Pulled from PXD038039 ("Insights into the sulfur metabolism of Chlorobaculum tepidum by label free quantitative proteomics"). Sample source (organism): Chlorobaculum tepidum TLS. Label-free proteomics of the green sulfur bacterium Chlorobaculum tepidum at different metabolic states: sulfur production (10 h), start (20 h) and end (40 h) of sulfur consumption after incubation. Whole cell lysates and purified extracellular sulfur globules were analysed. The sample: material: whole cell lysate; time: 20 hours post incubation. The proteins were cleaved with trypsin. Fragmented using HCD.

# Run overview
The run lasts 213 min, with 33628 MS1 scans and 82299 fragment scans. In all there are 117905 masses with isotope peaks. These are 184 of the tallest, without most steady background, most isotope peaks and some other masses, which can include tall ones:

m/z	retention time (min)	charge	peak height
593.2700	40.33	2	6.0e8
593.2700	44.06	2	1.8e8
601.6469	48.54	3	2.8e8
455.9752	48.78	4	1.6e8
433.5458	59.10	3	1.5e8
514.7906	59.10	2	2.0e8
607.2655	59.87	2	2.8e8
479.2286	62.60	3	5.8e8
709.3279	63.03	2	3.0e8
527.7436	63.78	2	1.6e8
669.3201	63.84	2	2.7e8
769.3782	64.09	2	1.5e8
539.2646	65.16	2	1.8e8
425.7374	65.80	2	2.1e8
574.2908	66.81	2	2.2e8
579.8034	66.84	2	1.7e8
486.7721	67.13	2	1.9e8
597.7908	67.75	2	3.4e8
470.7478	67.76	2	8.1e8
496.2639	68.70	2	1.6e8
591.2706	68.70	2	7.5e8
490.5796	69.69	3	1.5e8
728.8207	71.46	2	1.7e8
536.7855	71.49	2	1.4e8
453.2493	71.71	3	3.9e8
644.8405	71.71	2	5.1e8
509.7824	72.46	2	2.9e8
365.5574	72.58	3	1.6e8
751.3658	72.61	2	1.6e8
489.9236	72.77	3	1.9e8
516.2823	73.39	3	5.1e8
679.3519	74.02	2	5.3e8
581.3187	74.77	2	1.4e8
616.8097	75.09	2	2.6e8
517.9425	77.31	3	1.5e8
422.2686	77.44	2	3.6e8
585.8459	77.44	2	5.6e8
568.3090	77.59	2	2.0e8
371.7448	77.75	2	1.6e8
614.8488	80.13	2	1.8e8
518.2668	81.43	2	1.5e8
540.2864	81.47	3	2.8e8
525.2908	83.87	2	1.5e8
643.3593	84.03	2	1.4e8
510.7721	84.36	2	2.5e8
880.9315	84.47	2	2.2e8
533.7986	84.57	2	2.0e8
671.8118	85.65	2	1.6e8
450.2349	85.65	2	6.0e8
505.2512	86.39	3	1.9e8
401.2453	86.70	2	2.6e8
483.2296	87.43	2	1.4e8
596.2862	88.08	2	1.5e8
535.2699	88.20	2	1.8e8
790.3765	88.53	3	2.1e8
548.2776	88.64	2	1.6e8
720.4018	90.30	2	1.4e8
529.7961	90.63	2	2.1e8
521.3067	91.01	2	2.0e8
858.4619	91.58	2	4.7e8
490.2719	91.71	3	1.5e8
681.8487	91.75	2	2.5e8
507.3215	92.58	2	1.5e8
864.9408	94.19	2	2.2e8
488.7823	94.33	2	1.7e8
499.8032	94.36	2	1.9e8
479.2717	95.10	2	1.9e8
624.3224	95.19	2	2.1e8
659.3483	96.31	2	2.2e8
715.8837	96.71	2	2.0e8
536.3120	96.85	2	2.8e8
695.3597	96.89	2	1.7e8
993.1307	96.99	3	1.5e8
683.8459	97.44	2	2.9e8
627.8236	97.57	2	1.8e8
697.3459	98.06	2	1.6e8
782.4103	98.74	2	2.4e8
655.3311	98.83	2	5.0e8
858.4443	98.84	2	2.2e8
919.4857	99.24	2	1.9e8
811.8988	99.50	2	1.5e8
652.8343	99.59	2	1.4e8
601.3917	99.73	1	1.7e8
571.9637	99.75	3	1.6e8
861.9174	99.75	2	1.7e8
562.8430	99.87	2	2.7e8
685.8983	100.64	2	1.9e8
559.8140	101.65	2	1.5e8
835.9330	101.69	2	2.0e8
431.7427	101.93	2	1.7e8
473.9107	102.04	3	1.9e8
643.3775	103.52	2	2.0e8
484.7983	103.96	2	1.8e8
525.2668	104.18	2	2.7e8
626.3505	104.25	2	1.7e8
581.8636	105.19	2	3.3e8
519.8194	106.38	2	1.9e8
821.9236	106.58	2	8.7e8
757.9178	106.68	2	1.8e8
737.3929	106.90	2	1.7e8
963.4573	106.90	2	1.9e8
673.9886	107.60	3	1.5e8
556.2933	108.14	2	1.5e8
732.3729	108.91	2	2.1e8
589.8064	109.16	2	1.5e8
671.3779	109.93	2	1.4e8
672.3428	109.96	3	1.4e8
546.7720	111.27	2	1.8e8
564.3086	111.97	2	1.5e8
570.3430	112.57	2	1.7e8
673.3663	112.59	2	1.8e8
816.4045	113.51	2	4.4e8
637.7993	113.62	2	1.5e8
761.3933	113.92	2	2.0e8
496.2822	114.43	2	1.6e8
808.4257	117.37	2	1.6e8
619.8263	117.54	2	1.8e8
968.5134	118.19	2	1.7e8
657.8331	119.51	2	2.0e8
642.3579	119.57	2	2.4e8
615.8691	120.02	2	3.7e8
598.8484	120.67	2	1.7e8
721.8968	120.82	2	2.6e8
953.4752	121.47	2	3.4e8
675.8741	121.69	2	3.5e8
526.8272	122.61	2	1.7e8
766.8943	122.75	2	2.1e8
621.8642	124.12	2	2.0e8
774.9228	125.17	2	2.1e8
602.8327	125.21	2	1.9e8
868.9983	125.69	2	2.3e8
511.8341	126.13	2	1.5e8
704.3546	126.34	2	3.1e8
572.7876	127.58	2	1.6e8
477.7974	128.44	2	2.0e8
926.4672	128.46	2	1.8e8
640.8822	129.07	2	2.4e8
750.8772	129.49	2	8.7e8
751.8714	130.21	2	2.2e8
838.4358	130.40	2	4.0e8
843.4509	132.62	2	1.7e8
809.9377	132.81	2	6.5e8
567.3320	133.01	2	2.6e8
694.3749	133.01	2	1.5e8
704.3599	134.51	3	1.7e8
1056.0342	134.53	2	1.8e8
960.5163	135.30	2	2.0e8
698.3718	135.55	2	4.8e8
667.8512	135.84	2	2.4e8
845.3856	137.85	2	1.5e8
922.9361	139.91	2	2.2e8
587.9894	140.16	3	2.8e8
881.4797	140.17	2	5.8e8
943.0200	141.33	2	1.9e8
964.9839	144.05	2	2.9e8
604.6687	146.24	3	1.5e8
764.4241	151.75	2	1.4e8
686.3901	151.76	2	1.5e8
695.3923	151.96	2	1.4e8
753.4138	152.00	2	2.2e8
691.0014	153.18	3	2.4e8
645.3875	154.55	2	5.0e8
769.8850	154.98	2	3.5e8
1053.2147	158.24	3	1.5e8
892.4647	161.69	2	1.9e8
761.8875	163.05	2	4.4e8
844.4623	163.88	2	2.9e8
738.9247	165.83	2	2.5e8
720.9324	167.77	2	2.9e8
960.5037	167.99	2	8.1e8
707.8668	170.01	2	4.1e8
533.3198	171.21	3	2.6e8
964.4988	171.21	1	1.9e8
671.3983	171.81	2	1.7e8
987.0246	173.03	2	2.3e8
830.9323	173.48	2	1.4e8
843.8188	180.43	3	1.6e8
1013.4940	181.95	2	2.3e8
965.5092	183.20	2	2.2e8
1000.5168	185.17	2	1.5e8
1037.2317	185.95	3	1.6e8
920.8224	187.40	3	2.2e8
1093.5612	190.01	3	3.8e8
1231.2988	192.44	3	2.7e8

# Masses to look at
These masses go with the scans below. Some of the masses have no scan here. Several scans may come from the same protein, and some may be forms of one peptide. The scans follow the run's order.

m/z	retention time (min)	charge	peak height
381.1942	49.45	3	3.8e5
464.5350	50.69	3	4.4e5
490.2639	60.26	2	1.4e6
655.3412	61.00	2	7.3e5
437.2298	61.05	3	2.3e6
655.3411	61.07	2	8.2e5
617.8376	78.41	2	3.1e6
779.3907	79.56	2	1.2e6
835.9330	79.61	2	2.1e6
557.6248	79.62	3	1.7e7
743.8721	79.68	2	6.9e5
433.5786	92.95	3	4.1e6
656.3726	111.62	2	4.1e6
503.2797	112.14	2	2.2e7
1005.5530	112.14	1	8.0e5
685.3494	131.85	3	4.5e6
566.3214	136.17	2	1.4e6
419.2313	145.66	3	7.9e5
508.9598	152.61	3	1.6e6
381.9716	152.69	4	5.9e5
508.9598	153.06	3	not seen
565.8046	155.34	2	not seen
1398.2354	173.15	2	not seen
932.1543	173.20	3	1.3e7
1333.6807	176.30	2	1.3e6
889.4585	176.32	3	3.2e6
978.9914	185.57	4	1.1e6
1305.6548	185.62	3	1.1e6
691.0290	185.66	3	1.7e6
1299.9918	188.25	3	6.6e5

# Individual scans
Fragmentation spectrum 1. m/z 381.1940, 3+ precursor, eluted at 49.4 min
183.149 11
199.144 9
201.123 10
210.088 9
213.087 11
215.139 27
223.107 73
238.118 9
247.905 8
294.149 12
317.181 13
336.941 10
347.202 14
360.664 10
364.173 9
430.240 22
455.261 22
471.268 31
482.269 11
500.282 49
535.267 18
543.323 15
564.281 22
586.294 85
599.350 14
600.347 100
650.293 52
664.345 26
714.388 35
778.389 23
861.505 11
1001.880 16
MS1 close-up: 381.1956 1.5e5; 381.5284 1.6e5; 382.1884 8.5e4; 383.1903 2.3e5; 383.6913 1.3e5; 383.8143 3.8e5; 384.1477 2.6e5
Ions assigned: 586.294 is y5-64; 650.293 is y5; 714.388 is y6-64; 471.268 is y4-64; 778.389 is y6; 535.267 is y4; 201.123 is b2; 210.088 is y3-17(2+)
Peptide: ISYKDVM[Oxidation]NR
Assignment confidence: fairly high
Runners-up: none

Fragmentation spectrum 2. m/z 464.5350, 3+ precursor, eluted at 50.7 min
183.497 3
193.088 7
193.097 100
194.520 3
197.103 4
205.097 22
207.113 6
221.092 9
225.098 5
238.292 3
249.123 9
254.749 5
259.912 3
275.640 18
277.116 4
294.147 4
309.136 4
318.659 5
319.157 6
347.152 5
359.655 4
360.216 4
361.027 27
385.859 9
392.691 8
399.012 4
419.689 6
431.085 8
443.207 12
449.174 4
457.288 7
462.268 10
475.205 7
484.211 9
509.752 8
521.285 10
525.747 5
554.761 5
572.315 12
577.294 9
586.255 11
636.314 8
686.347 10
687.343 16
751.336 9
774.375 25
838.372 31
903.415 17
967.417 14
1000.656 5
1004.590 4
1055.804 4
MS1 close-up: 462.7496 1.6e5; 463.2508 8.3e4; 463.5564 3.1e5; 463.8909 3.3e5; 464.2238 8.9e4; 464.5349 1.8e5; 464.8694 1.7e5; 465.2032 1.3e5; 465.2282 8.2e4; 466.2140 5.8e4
Ions assigned: 193.097 is a2; 838.372 is y7; 774.375 is y7-64; 903.415 is y8-64; 687.343 is y6-64; 967.417 is y8; 572.315 is y5-64; 586.255 is y10(2+); 521.285 is y4; 221.092 is b2; 751.336 is y6; 484.211 is y8(2+); 636.314 is y5; 457.288 is y4-64; 475.205 is y8-18(2+); 419.689 is y7(2+); 318.659 is y5(2+)
Peptide: GYGFESDDAM[Oxidation]KR
Assignment confidence: high
Runners-up: none

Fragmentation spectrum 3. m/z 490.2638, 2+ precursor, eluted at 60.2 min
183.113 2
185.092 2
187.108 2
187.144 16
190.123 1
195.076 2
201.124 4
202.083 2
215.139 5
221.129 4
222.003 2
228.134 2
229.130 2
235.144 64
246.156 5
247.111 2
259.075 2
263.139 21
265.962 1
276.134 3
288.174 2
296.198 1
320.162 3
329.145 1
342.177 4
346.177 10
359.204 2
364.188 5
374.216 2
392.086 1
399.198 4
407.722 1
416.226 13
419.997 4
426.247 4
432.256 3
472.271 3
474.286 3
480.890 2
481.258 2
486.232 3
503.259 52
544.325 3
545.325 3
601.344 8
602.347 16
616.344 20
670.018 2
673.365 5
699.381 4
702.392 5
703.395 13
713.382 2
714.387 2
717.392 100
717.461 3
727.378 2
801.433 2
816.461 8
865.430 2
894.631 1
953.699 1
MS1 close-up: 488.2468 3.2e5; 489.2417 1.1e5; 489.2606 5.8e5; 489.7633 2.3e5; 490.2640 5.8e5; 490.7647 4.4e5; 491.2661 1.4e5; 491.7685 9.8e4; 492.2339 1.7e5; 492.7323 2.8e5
Ions assigned: 717.392 is y7; 235.144 is a2; 503.259 is y5; 263.139 is b2; 616.344 is y6; 187.144 is internal-TI-28; 416.226 is y4; 346.177 is b3-18; 816.461 is y8; 364.188 is b3; 215.139 is internal-TI; 699.381 is y7-18; 342.177 is y3-17; 201.124 is internal-VT; 399.198 is y4-17; 486.232 is y5-17; 359.204 is y3; 481.258 is prec-18(2+); 183.113 is internal-VT-18; 185.092 is internal-PS; 329.145 is internal-SGPS
Peptide: YVTISGPSR
Assignment confidence: high
Runners-up: none
Further peaks fit a co-eluting peptide: GAFTGAVQAR/2 at m/z 489.26, with 246.156 is y2; 276.134 is b3; 374.216 is y3; 544.325 is y5; 601.344 is y6; 702.392 is y7

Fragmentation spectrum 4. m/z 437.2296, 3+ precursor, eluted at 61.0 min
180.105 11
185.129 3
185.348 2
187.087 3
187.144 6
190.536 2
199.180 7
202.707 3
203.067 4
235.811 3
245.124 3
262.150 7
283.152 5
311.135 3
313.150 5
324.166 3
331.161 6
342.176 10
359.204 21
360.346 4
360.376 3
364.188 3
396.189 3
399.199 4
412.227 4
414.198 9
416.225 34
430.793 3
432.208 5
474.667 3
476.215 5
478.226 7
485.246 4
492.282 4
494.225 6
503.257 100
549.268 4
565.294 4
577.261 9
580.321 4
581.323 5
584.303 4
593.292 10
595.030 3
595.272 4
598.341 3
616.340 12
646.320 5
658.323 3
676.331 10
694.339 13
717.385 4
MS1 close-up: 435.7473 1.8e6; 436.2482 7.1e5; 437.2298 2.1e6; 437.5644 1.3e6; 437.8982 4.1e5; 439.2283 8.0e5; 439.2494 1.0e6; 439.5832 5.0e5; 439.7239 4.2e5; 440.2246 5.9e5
Compared with scan 3, this peptide measures about 330.15 Da heavier. Recurring here: scan 3's y3, y4, y5, y6 and y7. Shifted by that mass: scan 3's b2 to 593.292 (b5 here), b3 to 694.339 (b6 here).
Ions assigned: 503.257 is y5; 416.225 is y4; 359.204 is y3; 694.339 is b6; 616.340 is y6; 180.105 is y3(2+); 593.292 is b5; 676.331 is b6-18; 342.176 is y3-17; 262.150 is y2; 494.225 is b4; 331.161 is b3; 476.215 is b4-18; 313.150 is b3-18; 565.294 is a5; 485.246 is y5-18; 492.282 is internal-KYVT; 399.199 is y4-17; 717.385 is y7; 203.067 is b2; 245.124 is y2-17; 364.188 is internal-YVT
Peptide: SDKYVTISGPSR
Assignment confidence: high
Runners-up: none

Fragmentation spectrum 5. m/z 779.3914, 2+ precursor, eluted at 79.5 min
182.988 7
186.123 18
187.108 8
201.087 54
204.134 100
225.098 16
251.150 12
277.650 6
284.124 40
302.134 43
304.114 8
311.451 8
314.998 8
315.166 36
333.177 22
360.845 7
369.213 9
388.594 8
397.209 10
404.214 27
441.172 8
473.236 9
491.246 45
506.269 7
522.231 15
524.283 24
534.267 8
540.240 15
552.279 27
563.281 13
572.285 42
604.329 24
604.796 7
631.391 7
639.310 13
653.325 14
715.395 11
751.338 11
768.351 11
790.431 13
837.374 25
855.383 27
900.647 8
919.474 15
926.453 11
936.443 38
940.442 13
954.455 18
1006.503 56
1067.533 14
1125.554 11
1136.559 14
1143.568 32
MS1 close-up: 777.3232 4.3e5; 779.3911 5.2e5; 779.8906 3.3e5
Ions assigned: 204.134 is y2; 1006.503 is y10; 201.087 is b2; 491.246 is y5; 302.134 is b3; 572.285 is y11(2+); 284.124 is b3-18; 936.443 is b9-18; 315.166 is y3-18; 1143.568 is y11; 552.279 is b5; 855.383 is b8; 404.214 is y4; 837.374 is b8-18; 604.329 is y6; 524.283 is a5; 333.177 is y3; 954.455 is b9; 186.123 is y2-18; 225.098 is internal-HS; 919.474 is y9; 1136.559 is b11-18; 1067.533 is b10; 639.310 is b6; 563.281 is y11-18(2+); 790.431 is y8; 251.150 is internal-LH; 926.453 is a9; 768.351 is b7; 1125.554 is y11-18; 397.209 is b4-18; 473.236 is y5-18; 534.267 is b10(2+); 304.114 is internal-SES; 187.108 is y2-17; 441.172 is internal-HSES
Peptide: AETLHSESVISAEGK
Assignment confidence: high
Runners-up: none

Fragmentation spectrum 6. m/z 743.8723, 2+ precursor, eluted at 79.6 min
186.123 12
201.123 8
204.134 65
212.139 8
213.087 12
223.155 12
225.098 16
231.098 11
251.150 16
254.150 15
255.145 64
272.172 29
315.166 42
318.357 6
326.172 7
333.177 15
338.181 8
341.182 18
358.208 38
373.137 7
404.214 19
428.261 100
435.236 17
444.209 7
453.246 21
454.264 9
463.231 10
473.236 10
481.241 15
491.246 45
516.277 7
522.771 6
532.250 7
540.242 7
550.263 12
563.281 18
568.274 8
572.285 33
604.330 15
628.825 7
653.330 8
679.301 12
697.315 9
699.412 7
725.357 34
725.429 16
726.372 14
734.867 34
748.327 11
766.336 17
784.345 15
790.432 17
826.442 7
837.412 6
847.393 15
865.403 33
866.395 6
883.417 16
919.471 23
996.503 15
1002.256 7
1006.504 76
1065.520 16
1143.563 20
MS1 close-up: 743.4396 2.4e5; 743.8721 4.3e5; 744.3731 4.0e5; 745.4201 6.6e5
Compared with scan 5, the neutral mass is about 71.04 Da lighter. Shared peaks include scan 5's y4, y5, y6, y8, y9, y10, y11 and y11(2+). Shifted by that mass: that scan's b3 to 231.098 (b2 here), b5 to 481.241 (b4 here), b6 to 568.274 (b5 here), b7 to 697.315 (b6 here), b8 to 784.345 (b7 here).
Ions assigned: 1006.504 is y10; 204.134 is y2; 491.246 is y5; 315.166 is y3-18; 734.867 is prec-18(2+); 572.285 is y11(2+); 865.403 is b8-18; 919.471 is y9; 453.246 is a4; 1143.563 is y11; 404.214 is y4; 563.281 is y11-18(2+); 766.336 is b7-18; 790.432 is y8; 883.417 is b8; 225.098 is internal-HS; 1065.520 is b10-18; 251.150 is internal-LH; 604.330 is y6; 333.177 is y3; 481.241 is b4; 996.503 is b9; 784.345 is b7; 186.123 is y2-18; 213.087 is b2-18; 679.301 is b6-18; 223.155 is internal-LH-28; 550.263 is b5-18; 231.098 is b2; 463.231 is b4-18; 473.236 is y5-18; 697.315 is b6; 568.274 is b5; 338.181 is internal-LHS; 201.123 is internal-IS; 628.825 is y12(2+); 326.172 is b3-18
Peptide: ETLHSESVISAEGK
Assignment confidence: high
Runners-up: none

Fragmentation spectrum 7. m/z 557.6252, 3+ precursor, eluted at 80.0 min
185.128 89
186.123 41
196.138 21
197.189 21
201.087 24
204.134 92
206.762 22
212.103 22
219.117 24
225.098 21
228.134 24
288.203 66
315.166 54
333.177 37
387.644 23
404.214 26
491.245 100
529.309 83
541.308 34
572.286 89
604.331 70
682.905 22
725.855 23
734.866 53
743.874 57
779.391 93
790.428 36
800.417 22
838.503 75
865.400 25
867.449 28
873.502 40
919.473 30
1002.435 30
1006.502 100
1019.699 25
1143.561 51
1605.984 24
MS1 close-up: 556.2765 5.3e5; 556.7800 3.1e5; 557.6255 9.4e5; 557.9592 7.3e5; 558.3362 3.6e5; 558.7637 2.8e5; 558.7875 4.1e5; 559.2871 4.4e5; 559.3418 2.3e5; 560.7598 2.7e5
Relative to scan 5, this peptide measures about 113.09 Da heavier. Recurring here: that scan's y4, y5, y6, y8, y9, y10, y11 and y11(2+).
Ions assigned: 1006.502 is y10; 491.245 is y5; 779.391 is y15(2+); 204.134 is y2; 185.128 is b2; 572.286 is y11(2+); 604.331 is y6; 743.874 is y14(2+); 315.166 is y3-18; 734.866 is y14-18(2+); 1143.561 is y11; 186.123 is y2-18; 333.177 is y3; 790.428 is y8; 919.473 is y9; 404.214 is y4; 201.087 is internal-AE; 225.098 is internal-HS
Peptide: LAETLHSESVISAEGK
Assignment confidence: high
Runners-up: none

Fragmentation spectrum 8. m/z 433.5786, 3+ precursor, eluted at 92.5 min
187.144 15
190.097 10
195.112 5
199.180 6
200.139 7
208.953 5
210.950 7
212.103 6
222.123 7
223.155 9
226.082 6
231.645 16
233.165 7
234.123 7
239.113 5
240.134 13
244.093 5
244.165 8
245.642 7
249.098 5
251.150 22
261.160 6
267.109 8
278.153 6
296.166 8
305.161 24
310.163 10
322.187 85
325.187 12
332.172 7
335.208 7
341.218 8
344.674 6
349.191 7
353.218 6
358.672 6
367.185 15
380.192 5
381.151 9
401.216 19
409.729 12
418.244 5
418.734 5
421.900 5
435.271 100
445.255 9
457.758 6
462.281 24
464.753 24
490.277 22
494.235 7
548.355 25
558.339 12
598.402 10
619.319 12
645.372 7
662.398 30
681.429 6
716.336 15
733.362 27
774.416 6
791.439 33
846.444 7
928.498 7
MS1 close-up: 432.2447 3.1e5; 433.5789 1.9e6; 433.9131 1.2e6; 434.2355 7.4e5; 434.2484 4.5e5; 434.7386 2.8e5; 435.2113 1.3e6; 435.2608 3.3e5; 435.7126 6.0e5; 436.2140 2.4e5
Ions assigned: 435.271 is y3; 322.187 is y2; 791.439 is y6; 662.398 is y5; 733.362 is b6-18; 548.355 is y4; 464.753 is y7(2+); 305.161 is y2-17; 490.277 is b4-18; 251.150 is internal-LH; 367.185 is b6-18(2+); 240.134 is b2-18; 619.319 is b5-18; 310.163 is b5-18(2+); 223.155 is internal-LH-28; 381.151 is internal-HEN; 341.218 is internal-NII; 267.109 is internal-HE; 233.165 is internal-IF-28; 494.235 is internal-LHEN; 928.498 is y7; 846.444 is b7-18; 645.372 is y5-17; 245.642 is b4-18(2+); 261.160 is internal-IF; 353.218 is b3-18; 226.082 is internal-EN-18; 774.416 is y6-17; 244.093 is internal-EN; 249.098 is internal-HE-18; 239.113 is internal-HE-28; 380.192 is internal-LHE; 418.244 is y3-17
Peptide: EKLHENIIFR
Assignment confidence: high
Runners-up: none

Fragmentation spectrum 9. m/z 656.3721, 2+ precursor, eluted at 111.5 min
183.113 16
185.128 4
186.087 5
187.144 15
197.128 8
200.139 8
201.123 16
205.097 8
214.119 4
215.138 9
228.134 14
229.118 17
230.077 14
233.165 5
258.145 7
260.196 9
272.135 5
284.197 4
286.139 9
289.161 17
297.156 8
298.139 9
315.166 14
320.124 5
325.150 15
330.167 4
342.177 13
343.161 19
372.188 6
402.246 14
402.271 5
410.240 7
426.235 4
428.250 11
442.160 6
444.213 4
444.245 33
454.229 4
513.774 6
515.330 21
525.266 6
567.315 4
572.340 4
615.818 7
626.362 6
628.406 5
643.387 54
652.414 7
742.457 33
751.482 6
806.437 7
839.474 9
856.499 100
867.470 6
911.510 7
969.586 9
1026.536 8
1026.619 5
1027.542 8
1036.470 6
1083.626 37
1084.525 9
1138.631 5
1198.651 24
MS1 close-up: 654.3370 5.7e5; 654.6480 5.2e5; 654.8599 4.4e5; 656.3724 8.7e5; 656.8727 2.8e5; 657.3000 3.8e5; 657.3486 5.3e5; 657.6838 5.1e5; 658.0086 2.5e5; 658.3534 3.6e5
Ions assigned: 856.499 is y7; 643.387 is y5; 1083.626 is y10; 742.457 is y6; 1198.651 is y11; 515.330 is y4; 343.161 is b4; 289.161 is y2; 229.118 is b2; 201.123 is a2; 325.150 is b4-18; 402.246 is y3; 230.077 is internal-DGG; 228.134 is internal-IN; 315.166 is a4; 342.177 is internal-NVQ; 969.586 is y8; 839.474 is y7-17; 286.139 is b3; 200.139 is internal-IN-28; 258.145 is a3; 626.362 is y5-17; 272.135 is y2-17; 214.119 is internal-NV
Peptide: LDGGINVQLINR
Assignment confidence: high
Runners-up: none

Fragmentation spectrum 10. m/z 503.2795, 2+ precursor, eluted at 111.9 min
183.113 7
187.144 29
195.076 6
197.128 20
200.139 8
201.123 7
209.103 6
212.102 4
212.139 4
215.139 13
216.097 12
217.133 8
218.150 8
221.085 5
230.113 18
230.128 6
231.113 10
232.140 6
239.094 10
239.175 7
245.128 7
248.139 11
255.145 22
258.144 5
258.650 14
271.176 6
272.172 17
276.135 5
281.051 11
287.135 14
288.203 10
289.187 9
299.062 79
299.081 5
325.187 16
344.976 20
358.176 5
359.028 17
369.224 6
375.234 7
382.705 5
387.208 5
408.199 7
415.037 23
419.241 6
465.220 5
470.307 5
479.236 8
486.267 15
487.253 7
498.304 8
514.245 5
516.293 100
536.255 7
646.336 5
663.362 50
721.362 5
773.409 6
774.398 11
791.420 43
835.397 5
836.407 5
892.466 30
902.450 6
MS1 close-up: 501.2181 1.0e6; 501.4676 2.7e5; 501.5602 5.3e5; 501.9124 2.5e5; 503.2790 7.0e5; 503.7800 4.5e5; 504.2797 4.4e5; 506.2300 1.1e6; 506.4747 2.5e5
Ions assigned: 516.293 is y4; 663.362 is y5; 791.420 is y6; 892.466 is y7; 187.144 is a2; 255.145 is y2-17; 197.128 is b2-18; 230.113 is internal-TQ; 272.172 is y2; 325.187 is b3-18; 258.650 is y4(2+); 215.139 is b2; 248.139 is internal-QF-28; 774.398 is y6-17; 217.133 is internal-FP-28; 245.128 is internal-FP; 419.241 is y3; 276.135 is internal-QF; 646.336 is y5-17; 212.102 is internal-TQ-18
Peptide: ITQFPFPR
Assignment confidence: high
Runners-up: none

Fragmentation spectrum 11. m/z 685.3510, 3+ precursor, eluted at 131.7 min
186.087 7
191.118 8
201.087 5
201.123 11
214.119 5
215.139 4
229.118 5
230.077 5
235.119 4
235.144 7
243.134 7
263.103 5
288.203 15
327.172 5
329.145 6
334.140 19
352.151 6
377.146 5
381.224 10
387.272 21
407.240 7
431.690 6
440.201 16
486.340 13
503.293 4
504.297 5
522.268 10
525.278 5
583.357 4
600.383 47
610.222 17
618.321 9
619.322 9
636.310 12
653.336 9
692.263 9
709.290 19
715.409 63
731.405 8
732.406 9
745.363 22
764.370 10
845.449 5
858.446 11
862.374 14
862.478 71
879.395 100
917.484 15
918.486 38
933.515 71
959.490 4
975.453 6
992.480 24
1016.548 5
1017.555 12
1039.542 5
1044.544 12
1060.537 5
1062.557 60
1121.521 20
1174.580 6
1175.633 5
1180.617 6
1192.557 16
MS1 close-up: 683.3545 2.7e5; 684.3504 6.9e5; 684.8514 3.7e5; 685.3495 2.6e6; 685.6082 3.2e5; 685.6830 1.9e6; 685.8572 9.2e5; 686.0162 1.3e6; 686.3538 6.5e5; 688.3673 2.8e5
Ions assigned: 879.395 is b8; 933.515 is y8; 862.478 is y7; 715.409 is y6; 1062.557 is y9; 600.383 is y5; 992.480 is b9; 387.272 is y3; 1121.521 is b10; 334.140 is internal-AFD; 1192.557 is b11; 440.201 is b8(2+); 288.203 is y2; 862.374 is b8-17; 486.340 is y4; 1044.544 is y9-18; 636.310 is b6; 201.123 is internal-DI-28; 764.370 is b7; 522.268 is b5; 407.240 is b4; 243.134 is internal-IE; 431.690 is b8-17(2+); 329.145 is internal-DNV; 975.453 is b9-17; 263.103 is internal-FD; 377.146 is internal-FDN; 230.077 is internal-DN; 845.449 is y7-17; 214.119 is internal-NV; 229.118 is internal-DI; 201.087 is internal-EA; 1175.633 is y10; 215.139 is internal-IE-28; 583.357 is y5-17
Peptide: GIVHDNQDIEAFDNVVIR
Assignment confidence: high
Runners-up: none

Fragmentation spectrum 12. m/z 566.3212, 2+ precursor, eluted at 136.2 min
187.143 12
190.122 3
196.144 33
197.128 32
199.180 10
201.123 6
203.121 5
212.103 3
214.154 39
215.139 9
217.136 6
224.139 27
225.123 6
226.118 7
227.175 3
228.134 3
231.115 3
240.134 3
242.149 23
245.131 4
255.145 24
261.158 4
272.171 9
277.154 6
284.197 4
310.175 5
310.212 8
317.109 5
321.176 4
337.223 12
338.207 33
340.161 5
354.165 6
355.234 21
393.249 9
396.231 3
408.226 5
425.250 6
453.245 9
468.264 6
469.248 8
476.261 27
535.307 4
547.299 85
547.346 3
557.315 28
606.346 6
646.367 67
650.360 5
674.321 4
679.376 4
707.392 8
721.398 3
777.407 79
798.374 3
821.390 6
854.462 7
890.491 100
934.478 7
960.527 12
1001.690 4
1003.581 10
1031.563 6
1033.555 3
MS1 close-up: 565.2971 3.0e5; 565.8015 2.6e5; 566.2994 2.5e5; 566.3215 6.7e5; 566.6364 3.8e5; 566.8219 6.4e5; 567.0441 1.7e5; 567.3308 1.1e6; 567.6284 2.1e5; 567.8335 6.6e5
Ions assigned: 890.491 is y8; 547.299 is y5; 777.407 is y7; 646.367 is y6; 214.154 is a2; 338.207 is b3-17; 557.315 is prec-18(2+); 476.261 is y4; 224.139 is b2-18; 255.145 is y2-17; 242.149 is b2; 355.234 is b3; 337.223 is b3-18; 1003.581 is y9; 199.180 is internal-LL-28; 272.171 is y2; 469.248 is b4-17; 468.264 is b4-18; 217.136 is internal-LM-28; 225.123 is b2-17; 203.121 is internal-MV-28; 245.131 is internal-LM; 231.115 is internal-MV; 227.175 is internal-LL; 228.134 is internal-VAG
Peptide: QLLMVAGFPR
Assignment confidence: high
Runners-up: none

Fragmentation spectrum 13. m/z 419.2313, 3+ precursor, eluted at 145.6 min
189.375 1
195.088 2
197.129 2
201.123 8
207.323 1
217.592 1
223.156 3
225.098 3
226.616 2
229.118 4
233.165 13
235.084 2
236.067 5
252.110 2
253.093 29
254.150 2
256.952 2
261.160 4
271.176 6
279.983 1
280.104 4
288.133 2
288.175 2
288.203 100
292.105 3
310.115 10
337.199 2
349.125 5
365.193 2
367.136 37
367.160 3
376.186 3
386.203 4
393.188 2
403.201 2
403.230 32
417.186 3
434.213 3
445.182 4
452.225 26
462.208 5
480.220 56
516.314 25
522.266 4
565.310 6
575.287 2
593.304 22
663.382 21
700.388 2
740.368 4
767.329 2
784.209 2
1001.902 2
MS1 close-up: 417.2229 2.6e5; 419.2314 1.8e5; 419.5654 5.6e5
Ions assigned: 288.203 is y2; 480.220 is b5; 367.136 is b4; 403.230 is y3; 253.093 is b2; 452.225 is a5; 516.314 is y4; 593.304 is b6; 663.382 is y5; 233.165 is internal-IF-28; 310.115 is b3; 201.123 is internal-ID-28; 565.310 is a6; 271.176 is y2-17; 349.125 is b4-18; 462.208 is b5-18; 740.368 is b7; 229.118 is internal-ID; 261.160 is internal-IF; 386.203 is y3-17; 376.186 is internal-FID; 225.098 is a2; 292.105 is b3-18; 195.088 is internal-HG; 252.110 is internal-HGG; 365.193 is internal-HGGL; 235.084 is b2-18
Peptide: DHGGLIFIDLR
Assignment confidence: high
Runners-up: none

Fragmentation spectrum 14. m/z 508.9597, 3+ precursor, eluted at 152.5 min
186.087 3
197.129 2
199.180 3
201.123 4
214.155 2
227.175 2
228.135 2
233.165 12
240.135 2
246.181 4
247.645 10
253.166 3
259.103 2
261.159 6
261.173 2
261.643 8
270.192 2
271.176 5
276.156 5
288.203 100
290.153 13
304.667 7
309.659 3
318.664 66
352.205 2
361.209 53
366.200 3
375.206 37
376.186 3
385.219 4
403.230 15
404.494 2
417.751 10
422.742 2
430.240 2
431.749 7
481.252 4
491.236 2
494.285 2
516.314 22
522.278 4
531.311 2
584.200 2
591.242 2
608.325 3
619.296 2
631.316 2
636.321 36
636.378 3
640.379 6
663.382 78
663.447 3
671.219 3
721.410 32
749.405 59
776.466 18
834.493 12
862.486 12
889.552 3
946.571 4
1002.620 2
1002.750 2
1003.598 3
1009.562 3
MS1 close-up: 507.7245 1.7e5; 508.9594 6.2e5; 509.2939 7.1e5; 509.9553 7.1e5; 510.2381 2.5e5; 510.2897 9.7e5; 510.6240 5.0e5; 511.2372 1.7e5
Relative to scan 13, this peptide measures about 269.19 Da heavier. Recurring here: that scan's y2, y3, y4 and y5. Shifted by that mass: that scan's b2 to 522.278 (b4 here), b4 to 636.321 (b6 here), b5 to 749.405 (b7 here), b6 to 862.486 (b8 here), b7 to 1009.562 (b9 here).
Ions assigned: 288.203 is y2; 663.382 is y5; 318.664 is b6(2+); 749.405 is b7; 375.206 is b7(2+); 636.321 is b6; 721.410 is a7; 516.314 is y4; 776.466 is y6; 403.230 is y3; 290.153 is b5(2+); 862.486 is b8; 834.493 is a8; 233.165 is internal-IF-28; 261.643 is b4(2+); 431.749 is b8(2+); 261.159 is internal-IF; 271.176 is y2-17; 522.278 is b4; 946.571 is y8; 385.219 is b3; 309.659 is b6-18(2+); 199.180 is internal-LI-28; 608.325 is a6; 366.200 is b7-18(2+); 376.186 is internal-FID; 1003.598 is y9; 1009.562 is b9; 253.166 is b2-17; 889.552 is y7; 270.192 is b2; 619.296 is b6-17; 422.742 is b8-18(2+); 227.175 is internal-LI; 228.135 is internal-GGL; 494.285 is a4
Peptide: IRDHGGLIFIDLR
Assignment confidence: high
Runners-up: none

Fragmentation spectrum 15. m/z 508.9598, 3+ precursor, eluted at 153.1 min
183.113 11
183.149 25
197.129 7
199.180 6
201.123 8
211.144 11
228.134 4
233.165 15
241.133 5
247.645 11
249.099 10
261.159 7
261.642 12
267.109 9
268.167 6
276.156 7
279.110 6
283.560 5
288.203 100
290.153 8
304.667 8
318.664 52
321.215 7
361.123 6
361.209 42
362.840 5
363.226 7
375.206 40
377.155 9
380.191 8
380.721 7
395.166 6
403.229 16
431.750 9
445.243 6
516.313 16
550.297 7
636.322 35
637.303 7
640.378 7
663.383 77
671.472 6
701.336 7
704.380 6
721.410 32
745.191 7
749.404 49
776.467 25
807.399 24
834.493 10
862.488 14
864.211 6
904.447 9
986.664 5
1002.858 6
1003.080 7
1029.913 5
The same precursor as scan 14. Shared peaks include scan 14's b7(2+), b8, b8(2+), y2, y3, y4, y5 and y6.
Ions assigned: 288.203 is y2; 663.383 is y5; 318.664 is b6(2+); 749.404 is b7; 375.206 is b7(2+); 636.322 is b6; 721.410 is a7; 776.467 is y6; 403.229 is y3; 516.313 is y4; 233.165 is internal-IF-28; 862.488 is b8; 261.642 is b4(2+); 834.493 is a8; 431.750 is b8(2+); 290.153 is b5(2+); 261.159 is internal-IF; 228.134 is internal-GGL
Peptide: IRDHGGLIFIDLR
Assignment confidence: high
Runners-up: none

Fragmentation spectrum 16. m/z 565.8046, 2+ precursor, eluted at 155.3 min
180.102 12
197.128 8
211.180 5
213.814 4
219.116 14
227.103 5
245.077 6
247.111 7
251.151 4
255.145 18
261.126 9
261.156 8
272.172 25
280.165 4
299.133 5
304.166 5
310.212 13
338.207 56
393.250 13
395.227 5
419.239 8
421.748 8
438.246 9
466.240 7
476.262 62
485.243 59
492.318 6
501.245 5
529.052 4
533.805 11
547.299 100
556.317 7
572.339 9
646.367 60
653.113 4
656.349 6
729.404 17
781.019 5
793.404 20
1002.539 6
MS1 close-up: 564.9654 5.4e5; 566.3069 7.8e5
Relative to scan 12, the neutral mass is about 1.03 Da lighter. The peaks in common include that scan's y2, y4, y5 and y6.
Ions assigned: 547.299 is y5; 476.262 is y4; 646.367 is y6; 485.243 is b4; 338.207 is b3; 272.172 is y2; 793.404 is y7; 255.145 is y2-17; 729.404 is y7-64; 219.116 is internal-M[Oxidation]V-28; 310.212 is a3; 533.805 is prec-64(2+); 261.126 is internal-LM[Oxidation]; 197.128 is a2; 419.239 is y3; 247.111 is internal-M[Oxidation]V; 1002.539 is y9-17
Peptide: [Gln->pyro-Glu]-QLLM[Oxidation]VAGFPR
Assignment confidence: high
Runners-up: none

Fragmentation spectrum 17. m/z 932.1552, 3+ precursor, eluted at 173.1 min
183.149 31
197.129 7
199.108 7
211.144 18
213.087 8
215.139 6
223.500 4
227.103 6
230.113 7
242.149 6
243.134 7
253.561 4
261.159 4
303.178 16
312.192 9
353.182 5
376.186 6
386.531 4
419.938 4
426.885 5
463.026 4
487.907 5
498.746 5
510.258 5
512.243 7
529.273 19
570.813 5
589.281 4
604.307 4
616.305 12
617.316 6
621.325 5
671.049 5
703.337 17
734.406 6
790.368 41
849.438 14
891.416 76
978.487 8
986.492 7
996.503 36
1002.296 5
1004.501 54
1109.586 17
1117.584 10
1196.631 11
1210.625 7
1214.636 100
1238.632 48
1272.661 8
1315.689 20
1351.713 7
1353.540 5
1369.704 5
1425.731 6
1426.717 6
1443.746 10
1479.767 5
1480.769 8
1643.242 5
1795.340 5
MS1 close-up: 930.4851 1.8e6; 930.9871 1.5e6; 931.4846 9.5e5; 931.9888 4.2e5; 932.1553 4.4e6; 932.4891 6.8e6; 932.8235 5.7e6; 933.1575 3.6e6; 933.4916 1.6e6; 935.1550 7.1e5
Ions assigned: 1214.636 is y12; 891.416 is y9; 1004.501 is y10; 1238.632 is b10; 790.368 is y8; 996.503 is b8; 183.149 is internal-PI-28; 1315.689 is y13; 529.273 is y5; 211.144 is internal-PI; 1109.586 is b9; 703.337 is y7; 303.178 is y3; 849.438 is b7; 616.305 is y6; 1196.631 is y12-18; 1117.584 is y11; 1443.746 is y14; 312.192 is internal-TPI; 978.487 is b8-18; 1480.769 is b12 isotope; 1351.713 is b11; 512.243 is y5-17; 243.134 is internal-IE; 199.108 is internal-TP; 986.492 is y10-18; 230.113 is internal-QT; 197.129 is internal-LT-18; 215.139 is internal-LT; 242.149 is internal-IQ; 734.406 is b6; 1425.731 is y14-18; 1426.717 is y14-17; 376.186 is internal-LDF; 227.103 is internal-PE; 621.325 is b5; 1479.767 is b12; 261.159 is internal-FI
Peptide: KYLTDLDFIEIQTPILTSSSPEGAR
Assignment confidence: high
Runners-up: none

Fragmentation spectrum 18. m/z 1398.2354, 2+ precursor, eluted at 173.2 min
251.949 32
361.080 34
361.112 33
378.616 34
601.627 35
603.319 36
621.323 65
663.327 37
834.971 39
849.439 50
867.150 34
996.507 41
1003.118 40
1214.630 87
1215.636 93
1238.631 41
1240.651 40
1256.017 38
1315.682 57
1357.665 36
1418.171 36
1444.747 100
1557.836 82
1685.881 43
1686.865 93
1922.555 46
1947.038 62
Against scan 17, the neutral mass is about 1.01 Da heavier. The peaks in common include that scan's b5, b7, b8, b10, y12 and y13. Shifted by that mass: that scan's y14 to 1444.747.
Ions assigned: 1444.747 is y14; 1215.636 is y12 isotope; 1686.865 is y16; 1214.630 is y12; 1557.836 is y15; 621.323 is b5; 1947.038 is y18; 1315.682 is y13; 849.439 is b7; 996.507 is b8; 1238.631 is b10; 603.319 is b5-18
Peptide: KYLTDLDFIEIQ[Deamidated]TPILTSSSPEGAR
Assignment confidence: low
Runners-up: KYLTDLDFIEIQTPILTSSSPEGAR isolated at M+1 [very low]
Deamidation and a 13C precursor both add about 1 Da.

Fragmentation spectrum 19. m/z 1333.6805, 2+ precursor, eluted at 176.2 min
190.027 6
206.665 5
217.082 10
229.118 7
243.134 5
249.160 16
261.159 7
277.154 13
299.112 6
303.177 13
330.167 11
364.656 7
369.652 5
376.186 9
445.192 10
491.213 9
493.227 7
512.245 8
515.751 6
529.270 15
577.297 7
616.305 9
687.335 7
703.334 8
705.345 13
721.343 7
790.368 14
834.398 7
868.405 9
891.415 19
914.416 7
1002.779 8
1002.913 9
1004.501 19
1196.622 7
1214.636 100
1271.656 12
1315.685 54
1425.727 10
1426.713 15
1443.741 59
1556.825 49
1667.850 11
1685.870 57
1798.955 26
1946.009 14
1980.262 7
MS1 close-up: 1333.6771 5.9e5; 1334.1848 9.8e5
Compared with scan 17, the neutral mass is about 128.10 Da lighter. Shared peaks include that scan's y6, y7, y8, y9, y10, y12, y13 and y14. Shifted by that mass: that scan's b5 to 493.227 (b4 here), b7 to 721.343 (b6 here), b8 to 868.405 (b7 here).
Ions assigned: 1214.636 is y12; 1443.741 is y14; 1685.870 is y16; 1315.685 is y13; 1556.825 is y15; 1798.955 is y17; 1004.501 is y10; 891.415 is y9; 249.160 is a2; 1426.713 is y14-17; 529.270 is y5; 790.368 is y8; 1946.009 is y18; 277.154 is b2; 303.177 is y3; 1667.850 is y16-18; 330.167 is internal-LTD; 445.192 is internal-TDLD; 1425.727 is y14-18; 217.082 is internal-TD; 616.305 is y6; 376.186 is internal-LDF; 868.405 is b7; 491.213 is internal-DLDF; 703.334 is y7; 512.245 is y5-17; 493.227 is b4; 721.343 is b6; 229.118 is internal-DL; 1196.622 is y12-18; 261.159 is internal-FI; 243.134 is internal-IE
Peptide: YLTDLDFIEIQTPILTSSSPEGAR
Assignment confidence: high
Runners-up: none

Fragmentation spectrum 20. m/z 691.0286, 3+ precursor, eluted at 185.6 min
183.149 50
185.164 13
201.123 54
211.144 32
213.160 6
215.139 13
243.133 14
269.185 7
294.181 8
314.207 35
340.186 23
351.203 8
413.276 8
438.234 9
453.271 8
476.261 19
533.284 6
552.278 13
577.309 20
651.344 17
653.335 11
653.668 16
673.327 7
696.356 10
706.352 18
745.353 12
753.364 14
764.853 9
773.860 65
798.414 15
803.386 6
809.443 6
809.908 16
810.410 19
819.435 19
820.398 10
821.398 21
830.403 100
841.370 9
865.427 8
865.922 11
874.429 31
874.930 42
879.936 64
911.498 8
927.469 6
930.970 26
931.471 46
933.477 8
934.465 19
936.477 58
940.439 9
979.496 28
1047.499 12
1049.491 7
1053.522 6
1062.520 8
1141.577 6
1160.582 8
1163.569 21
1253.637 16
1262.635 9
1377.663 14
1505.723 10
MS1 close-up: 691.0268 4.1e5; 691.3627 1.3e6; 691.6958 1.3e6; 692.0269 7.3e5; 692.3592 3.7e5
Ions assigned: 183.149 is a2; 931.471 is y16(2+) isotope; 874.930 is y15(2+) isotope; 211.144 is b2; 874.429 is y15(2+); 979.496 is y17(2+); 930.970 is y16(2+); 340.186 is internal-PLE; 1163.569 is y10; 810.410 is y14(2+) isotope; 651.344 is y6; 653.668 is y17(3+) isotope; 809.908 is y14(2+); 798.414 is y7; 1377.663 is y12; 753.364 is y13(2+); 552.278 is y5; 865.922 is y15-17(2+); 653.335 is y17(3+); 1505.723 is y13; 696.356 is internal-PLEIQD; 438.234 is y4; 1262.635 is y11; 1062.520 is y9; 1160.582 is b10; 294.181 is y2; 351.203 is y3; 911.498 is y8; 865.427 is y15-18(2+); 453.271 is b4; 809.443 is b7
Peptide: IPLEIQDVTELFVNSGFK plus a sodium ion in place of a proton (+21.982 Da), site not determined
Assignment confidence: fairly high
Runners-up: none

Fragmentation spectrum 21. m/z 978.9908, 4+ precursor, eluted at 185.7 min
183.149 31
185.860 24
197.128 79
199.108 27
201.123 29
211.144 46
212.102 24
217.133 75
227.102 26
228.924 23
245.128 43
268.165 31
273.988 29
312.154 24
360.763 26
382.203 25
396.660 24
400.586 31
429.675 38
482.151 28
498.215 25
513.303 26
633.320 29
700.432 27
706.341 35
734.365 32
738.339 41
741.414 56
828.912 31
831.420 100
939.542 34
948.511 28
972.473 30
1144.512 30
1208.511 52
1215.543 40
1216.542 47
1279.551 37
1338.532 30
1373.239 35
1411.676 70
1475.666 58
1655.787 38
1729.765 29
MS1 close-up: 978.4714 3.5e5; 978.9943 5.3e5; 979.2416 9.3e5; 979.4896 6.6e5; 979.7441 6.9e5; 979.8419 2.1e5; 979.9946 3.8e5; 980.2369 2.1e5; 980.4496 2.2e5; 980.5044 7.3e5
Ions assigned: 831.420 is y7; 1411.676 is y13-64; 1475.666 is y13; 741.414 is b8; 1208.511 is y10; 1216.542 is y11-64 isotope; 738.339 is y13(2+); 1215.543 is y11-64; 1655.787 is y15-64; 1279.551 is y11; 706.341 is y13-64(2+); 939.542 is b10; 734.365 is y6; 268.165 is internal-PVA; 1144.512 is y10-64; 633.320 is y5; 513.303 is b6
Peptide: LASGAIEVVVSSIQIESNADPLPFPVADDM[Oxidation]PTSEELR
Assignment confidence: fairly high
Runners-up: none

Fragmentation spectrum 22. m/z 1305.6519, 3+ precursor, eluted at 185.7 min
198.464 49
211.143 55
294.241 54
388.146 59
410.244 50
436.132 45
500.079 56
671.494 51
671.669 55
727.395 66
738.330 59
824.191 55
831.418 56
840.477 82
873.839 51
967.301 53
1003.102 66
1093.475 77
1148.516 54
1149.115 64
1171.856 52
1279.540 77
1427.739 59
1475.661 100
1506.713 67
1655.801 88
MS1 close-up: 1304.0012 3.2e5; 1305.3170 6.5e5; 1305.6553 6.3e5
Ions assigned: 1475.661 is y13; 840.477 is b9; 1279.540 is y11; 1093.475 is y9; 738.330 is y13(2+); 388.146 is internal-SNAD; 831.418 is y7
Peptide: LASGAIEVVVSSIQIESNADPLPFPVADDM[Oxidation]PTSEELR isolated at M+2
Assignment confidence: low
Runners-up: LASGAIEVVVSSIQIESN[Deamidated]ADPLPFPVADDM[Oxidation]PTSEELR isolated at M+1 [very low]
Deamidation and a 13C precursor both add about 1 Da.

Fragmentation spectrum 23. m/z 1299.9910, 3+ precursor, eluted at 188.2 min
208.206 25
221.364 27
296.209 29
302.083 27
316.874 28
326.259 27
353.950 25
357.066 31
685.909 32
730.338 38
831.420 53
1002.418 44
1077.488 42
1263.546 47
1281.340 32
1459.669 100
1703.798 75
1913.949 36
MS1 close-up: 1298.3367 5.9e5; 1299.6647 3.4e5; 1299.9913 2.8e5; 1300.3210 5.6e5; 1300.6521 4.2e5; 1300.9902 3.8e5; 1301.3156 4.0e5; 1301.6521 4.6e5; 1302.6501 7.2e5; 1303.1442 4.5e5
Ions assigned: 1459.669 is y13; 1703.798 is y15; 831.420 is y7; 1263.546 is y11; 1077.488 is y9; 730.338 is y13(2+); 1913.949 is y17
Peptide: LASGAIEVVVSSIQIESNADPLPFPVADDMPTSEELR isolated at M+1
Assignment confidence: low
Runners-up: none

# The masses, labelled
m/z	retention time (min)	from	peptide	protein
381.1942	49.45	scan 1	ISYKDVM[Oxidation]NR	aspS
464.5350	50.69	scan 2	GYGFESDDAM[Oxidation]KR	LPS export ABC transporter periplasmic protein LptC (Q8KFR9)
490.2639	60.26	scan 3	YVTISGPSR	LPS export ABC transporter periplasmic protein LptC (Q8KFR9)
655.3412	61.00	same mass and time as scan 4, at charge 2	SDKYVTISGPSR	LPS export ABC transporter periplasmic protein LptC (Q8KFR9)
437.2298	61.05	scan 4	SDKYVTISGPSR	LPS export ABC transporter periplasmic protein LptC (Q8KFR9)
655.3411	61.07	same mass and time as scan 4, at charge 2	SDKYVTISGPSR	LPS export ABC transporter periplasmic protein LptC (Q8KFR9)
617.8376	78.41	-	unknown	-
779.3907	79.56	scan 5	AETLHSESVISAEGK	aspS
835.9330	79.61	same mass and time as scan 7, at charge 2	LAETLHSESVISAEGK	aspS
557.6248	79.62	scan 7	LAETLHSESVISAEGK	aspS
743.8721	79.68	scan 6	ETLHSESVISAEGK	aspS
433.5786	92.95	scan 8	EKLHENIIFR	aspS
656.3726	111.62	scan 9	LDGGINVQLINR	LPS export ABC transporter periplasmic protein LptC (Q8KFR9)
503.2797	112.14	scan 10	ITQFPFPR	aspS
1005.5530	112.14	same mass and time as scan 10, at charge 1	ITQFPFPR	aspS
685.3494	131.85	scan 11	GIVHDNQDIEAFDNVVIR	LPS export ABC transporter periplasmic protein LptC (Q8KFR9)
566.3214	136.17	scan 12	QLLMVAGFPR	aspS
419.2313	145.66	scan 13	DHGGLIFIDLR	aspS
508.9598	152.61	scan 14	IRDHGGLIFIDLR	aspS
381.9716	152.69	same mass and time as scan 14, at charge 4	IRDHGGLIFIDLR	aspS
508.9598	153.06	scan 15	IRDHGGLIFIDLR	aspS
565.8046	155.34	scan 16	[Gln->pyro-Glu]-QLLM[Oxidation]VAGFPR	aspS
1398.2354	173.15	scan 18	KYLTDLDFIEIQ[Deamidated]TPILTSSSPEGAR (uncertain)	aspS
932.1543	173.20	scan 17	KYLTDLDFIEIQTPILTSSSPEGAR	aspS
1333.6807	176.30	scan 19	YLTDLDFIEIQTPILTSSSPEGAR	aspS
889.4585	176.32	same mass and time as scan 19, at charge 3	YLTDLDFIEIQTPILTSSSPEGAR	aspS
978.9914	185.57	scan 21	LASGAIEVVVSSIQIESNADPLPFPVADDM[Oxidation]PTSEELR	aspS
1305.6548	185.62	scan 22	LASGAIEVVVSSIQIESNADPLPFPVADDM[Oxidation]PTSEELR isolated at M+2 (only a guess)	aspS, if the peptide is right
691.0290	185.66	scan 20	IPLEIQDVTELFVNSGFK plus a sodium ion in place of a proton (+21.982 Da), site not determined	aspS
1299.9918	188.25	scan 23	LASGAIEVVVSSIQIESNADPLPFPVADDMPTSEELR isolated at M+1 (uncertain)	aspS, if the peptide is right

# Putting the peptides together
- Scans 1, 5, 6, 7, 8, 10, 12, 13, 14, 15, 16, 17, 18, 19, 20 and 21: 13 peptides of Aspartate--tRNA(Asp/Asn) ligase (aspS, Q8KCT7). These scans cover residues 41-53, 73-88, 101-137, 148-157, 166-190, 215-224, 281-297 and 307-324 of its 603 residues. Scans 22 and 23 may belong here too.
- Scans 2, 3, 4, 9 and 11: 5 peptides of LPS export ABC transporter periplasmic protein LptC (CT0253, Q8KFR9). These scans cover residues 41-52, 64-81, 104-115 and 119-130 of its 143 residues.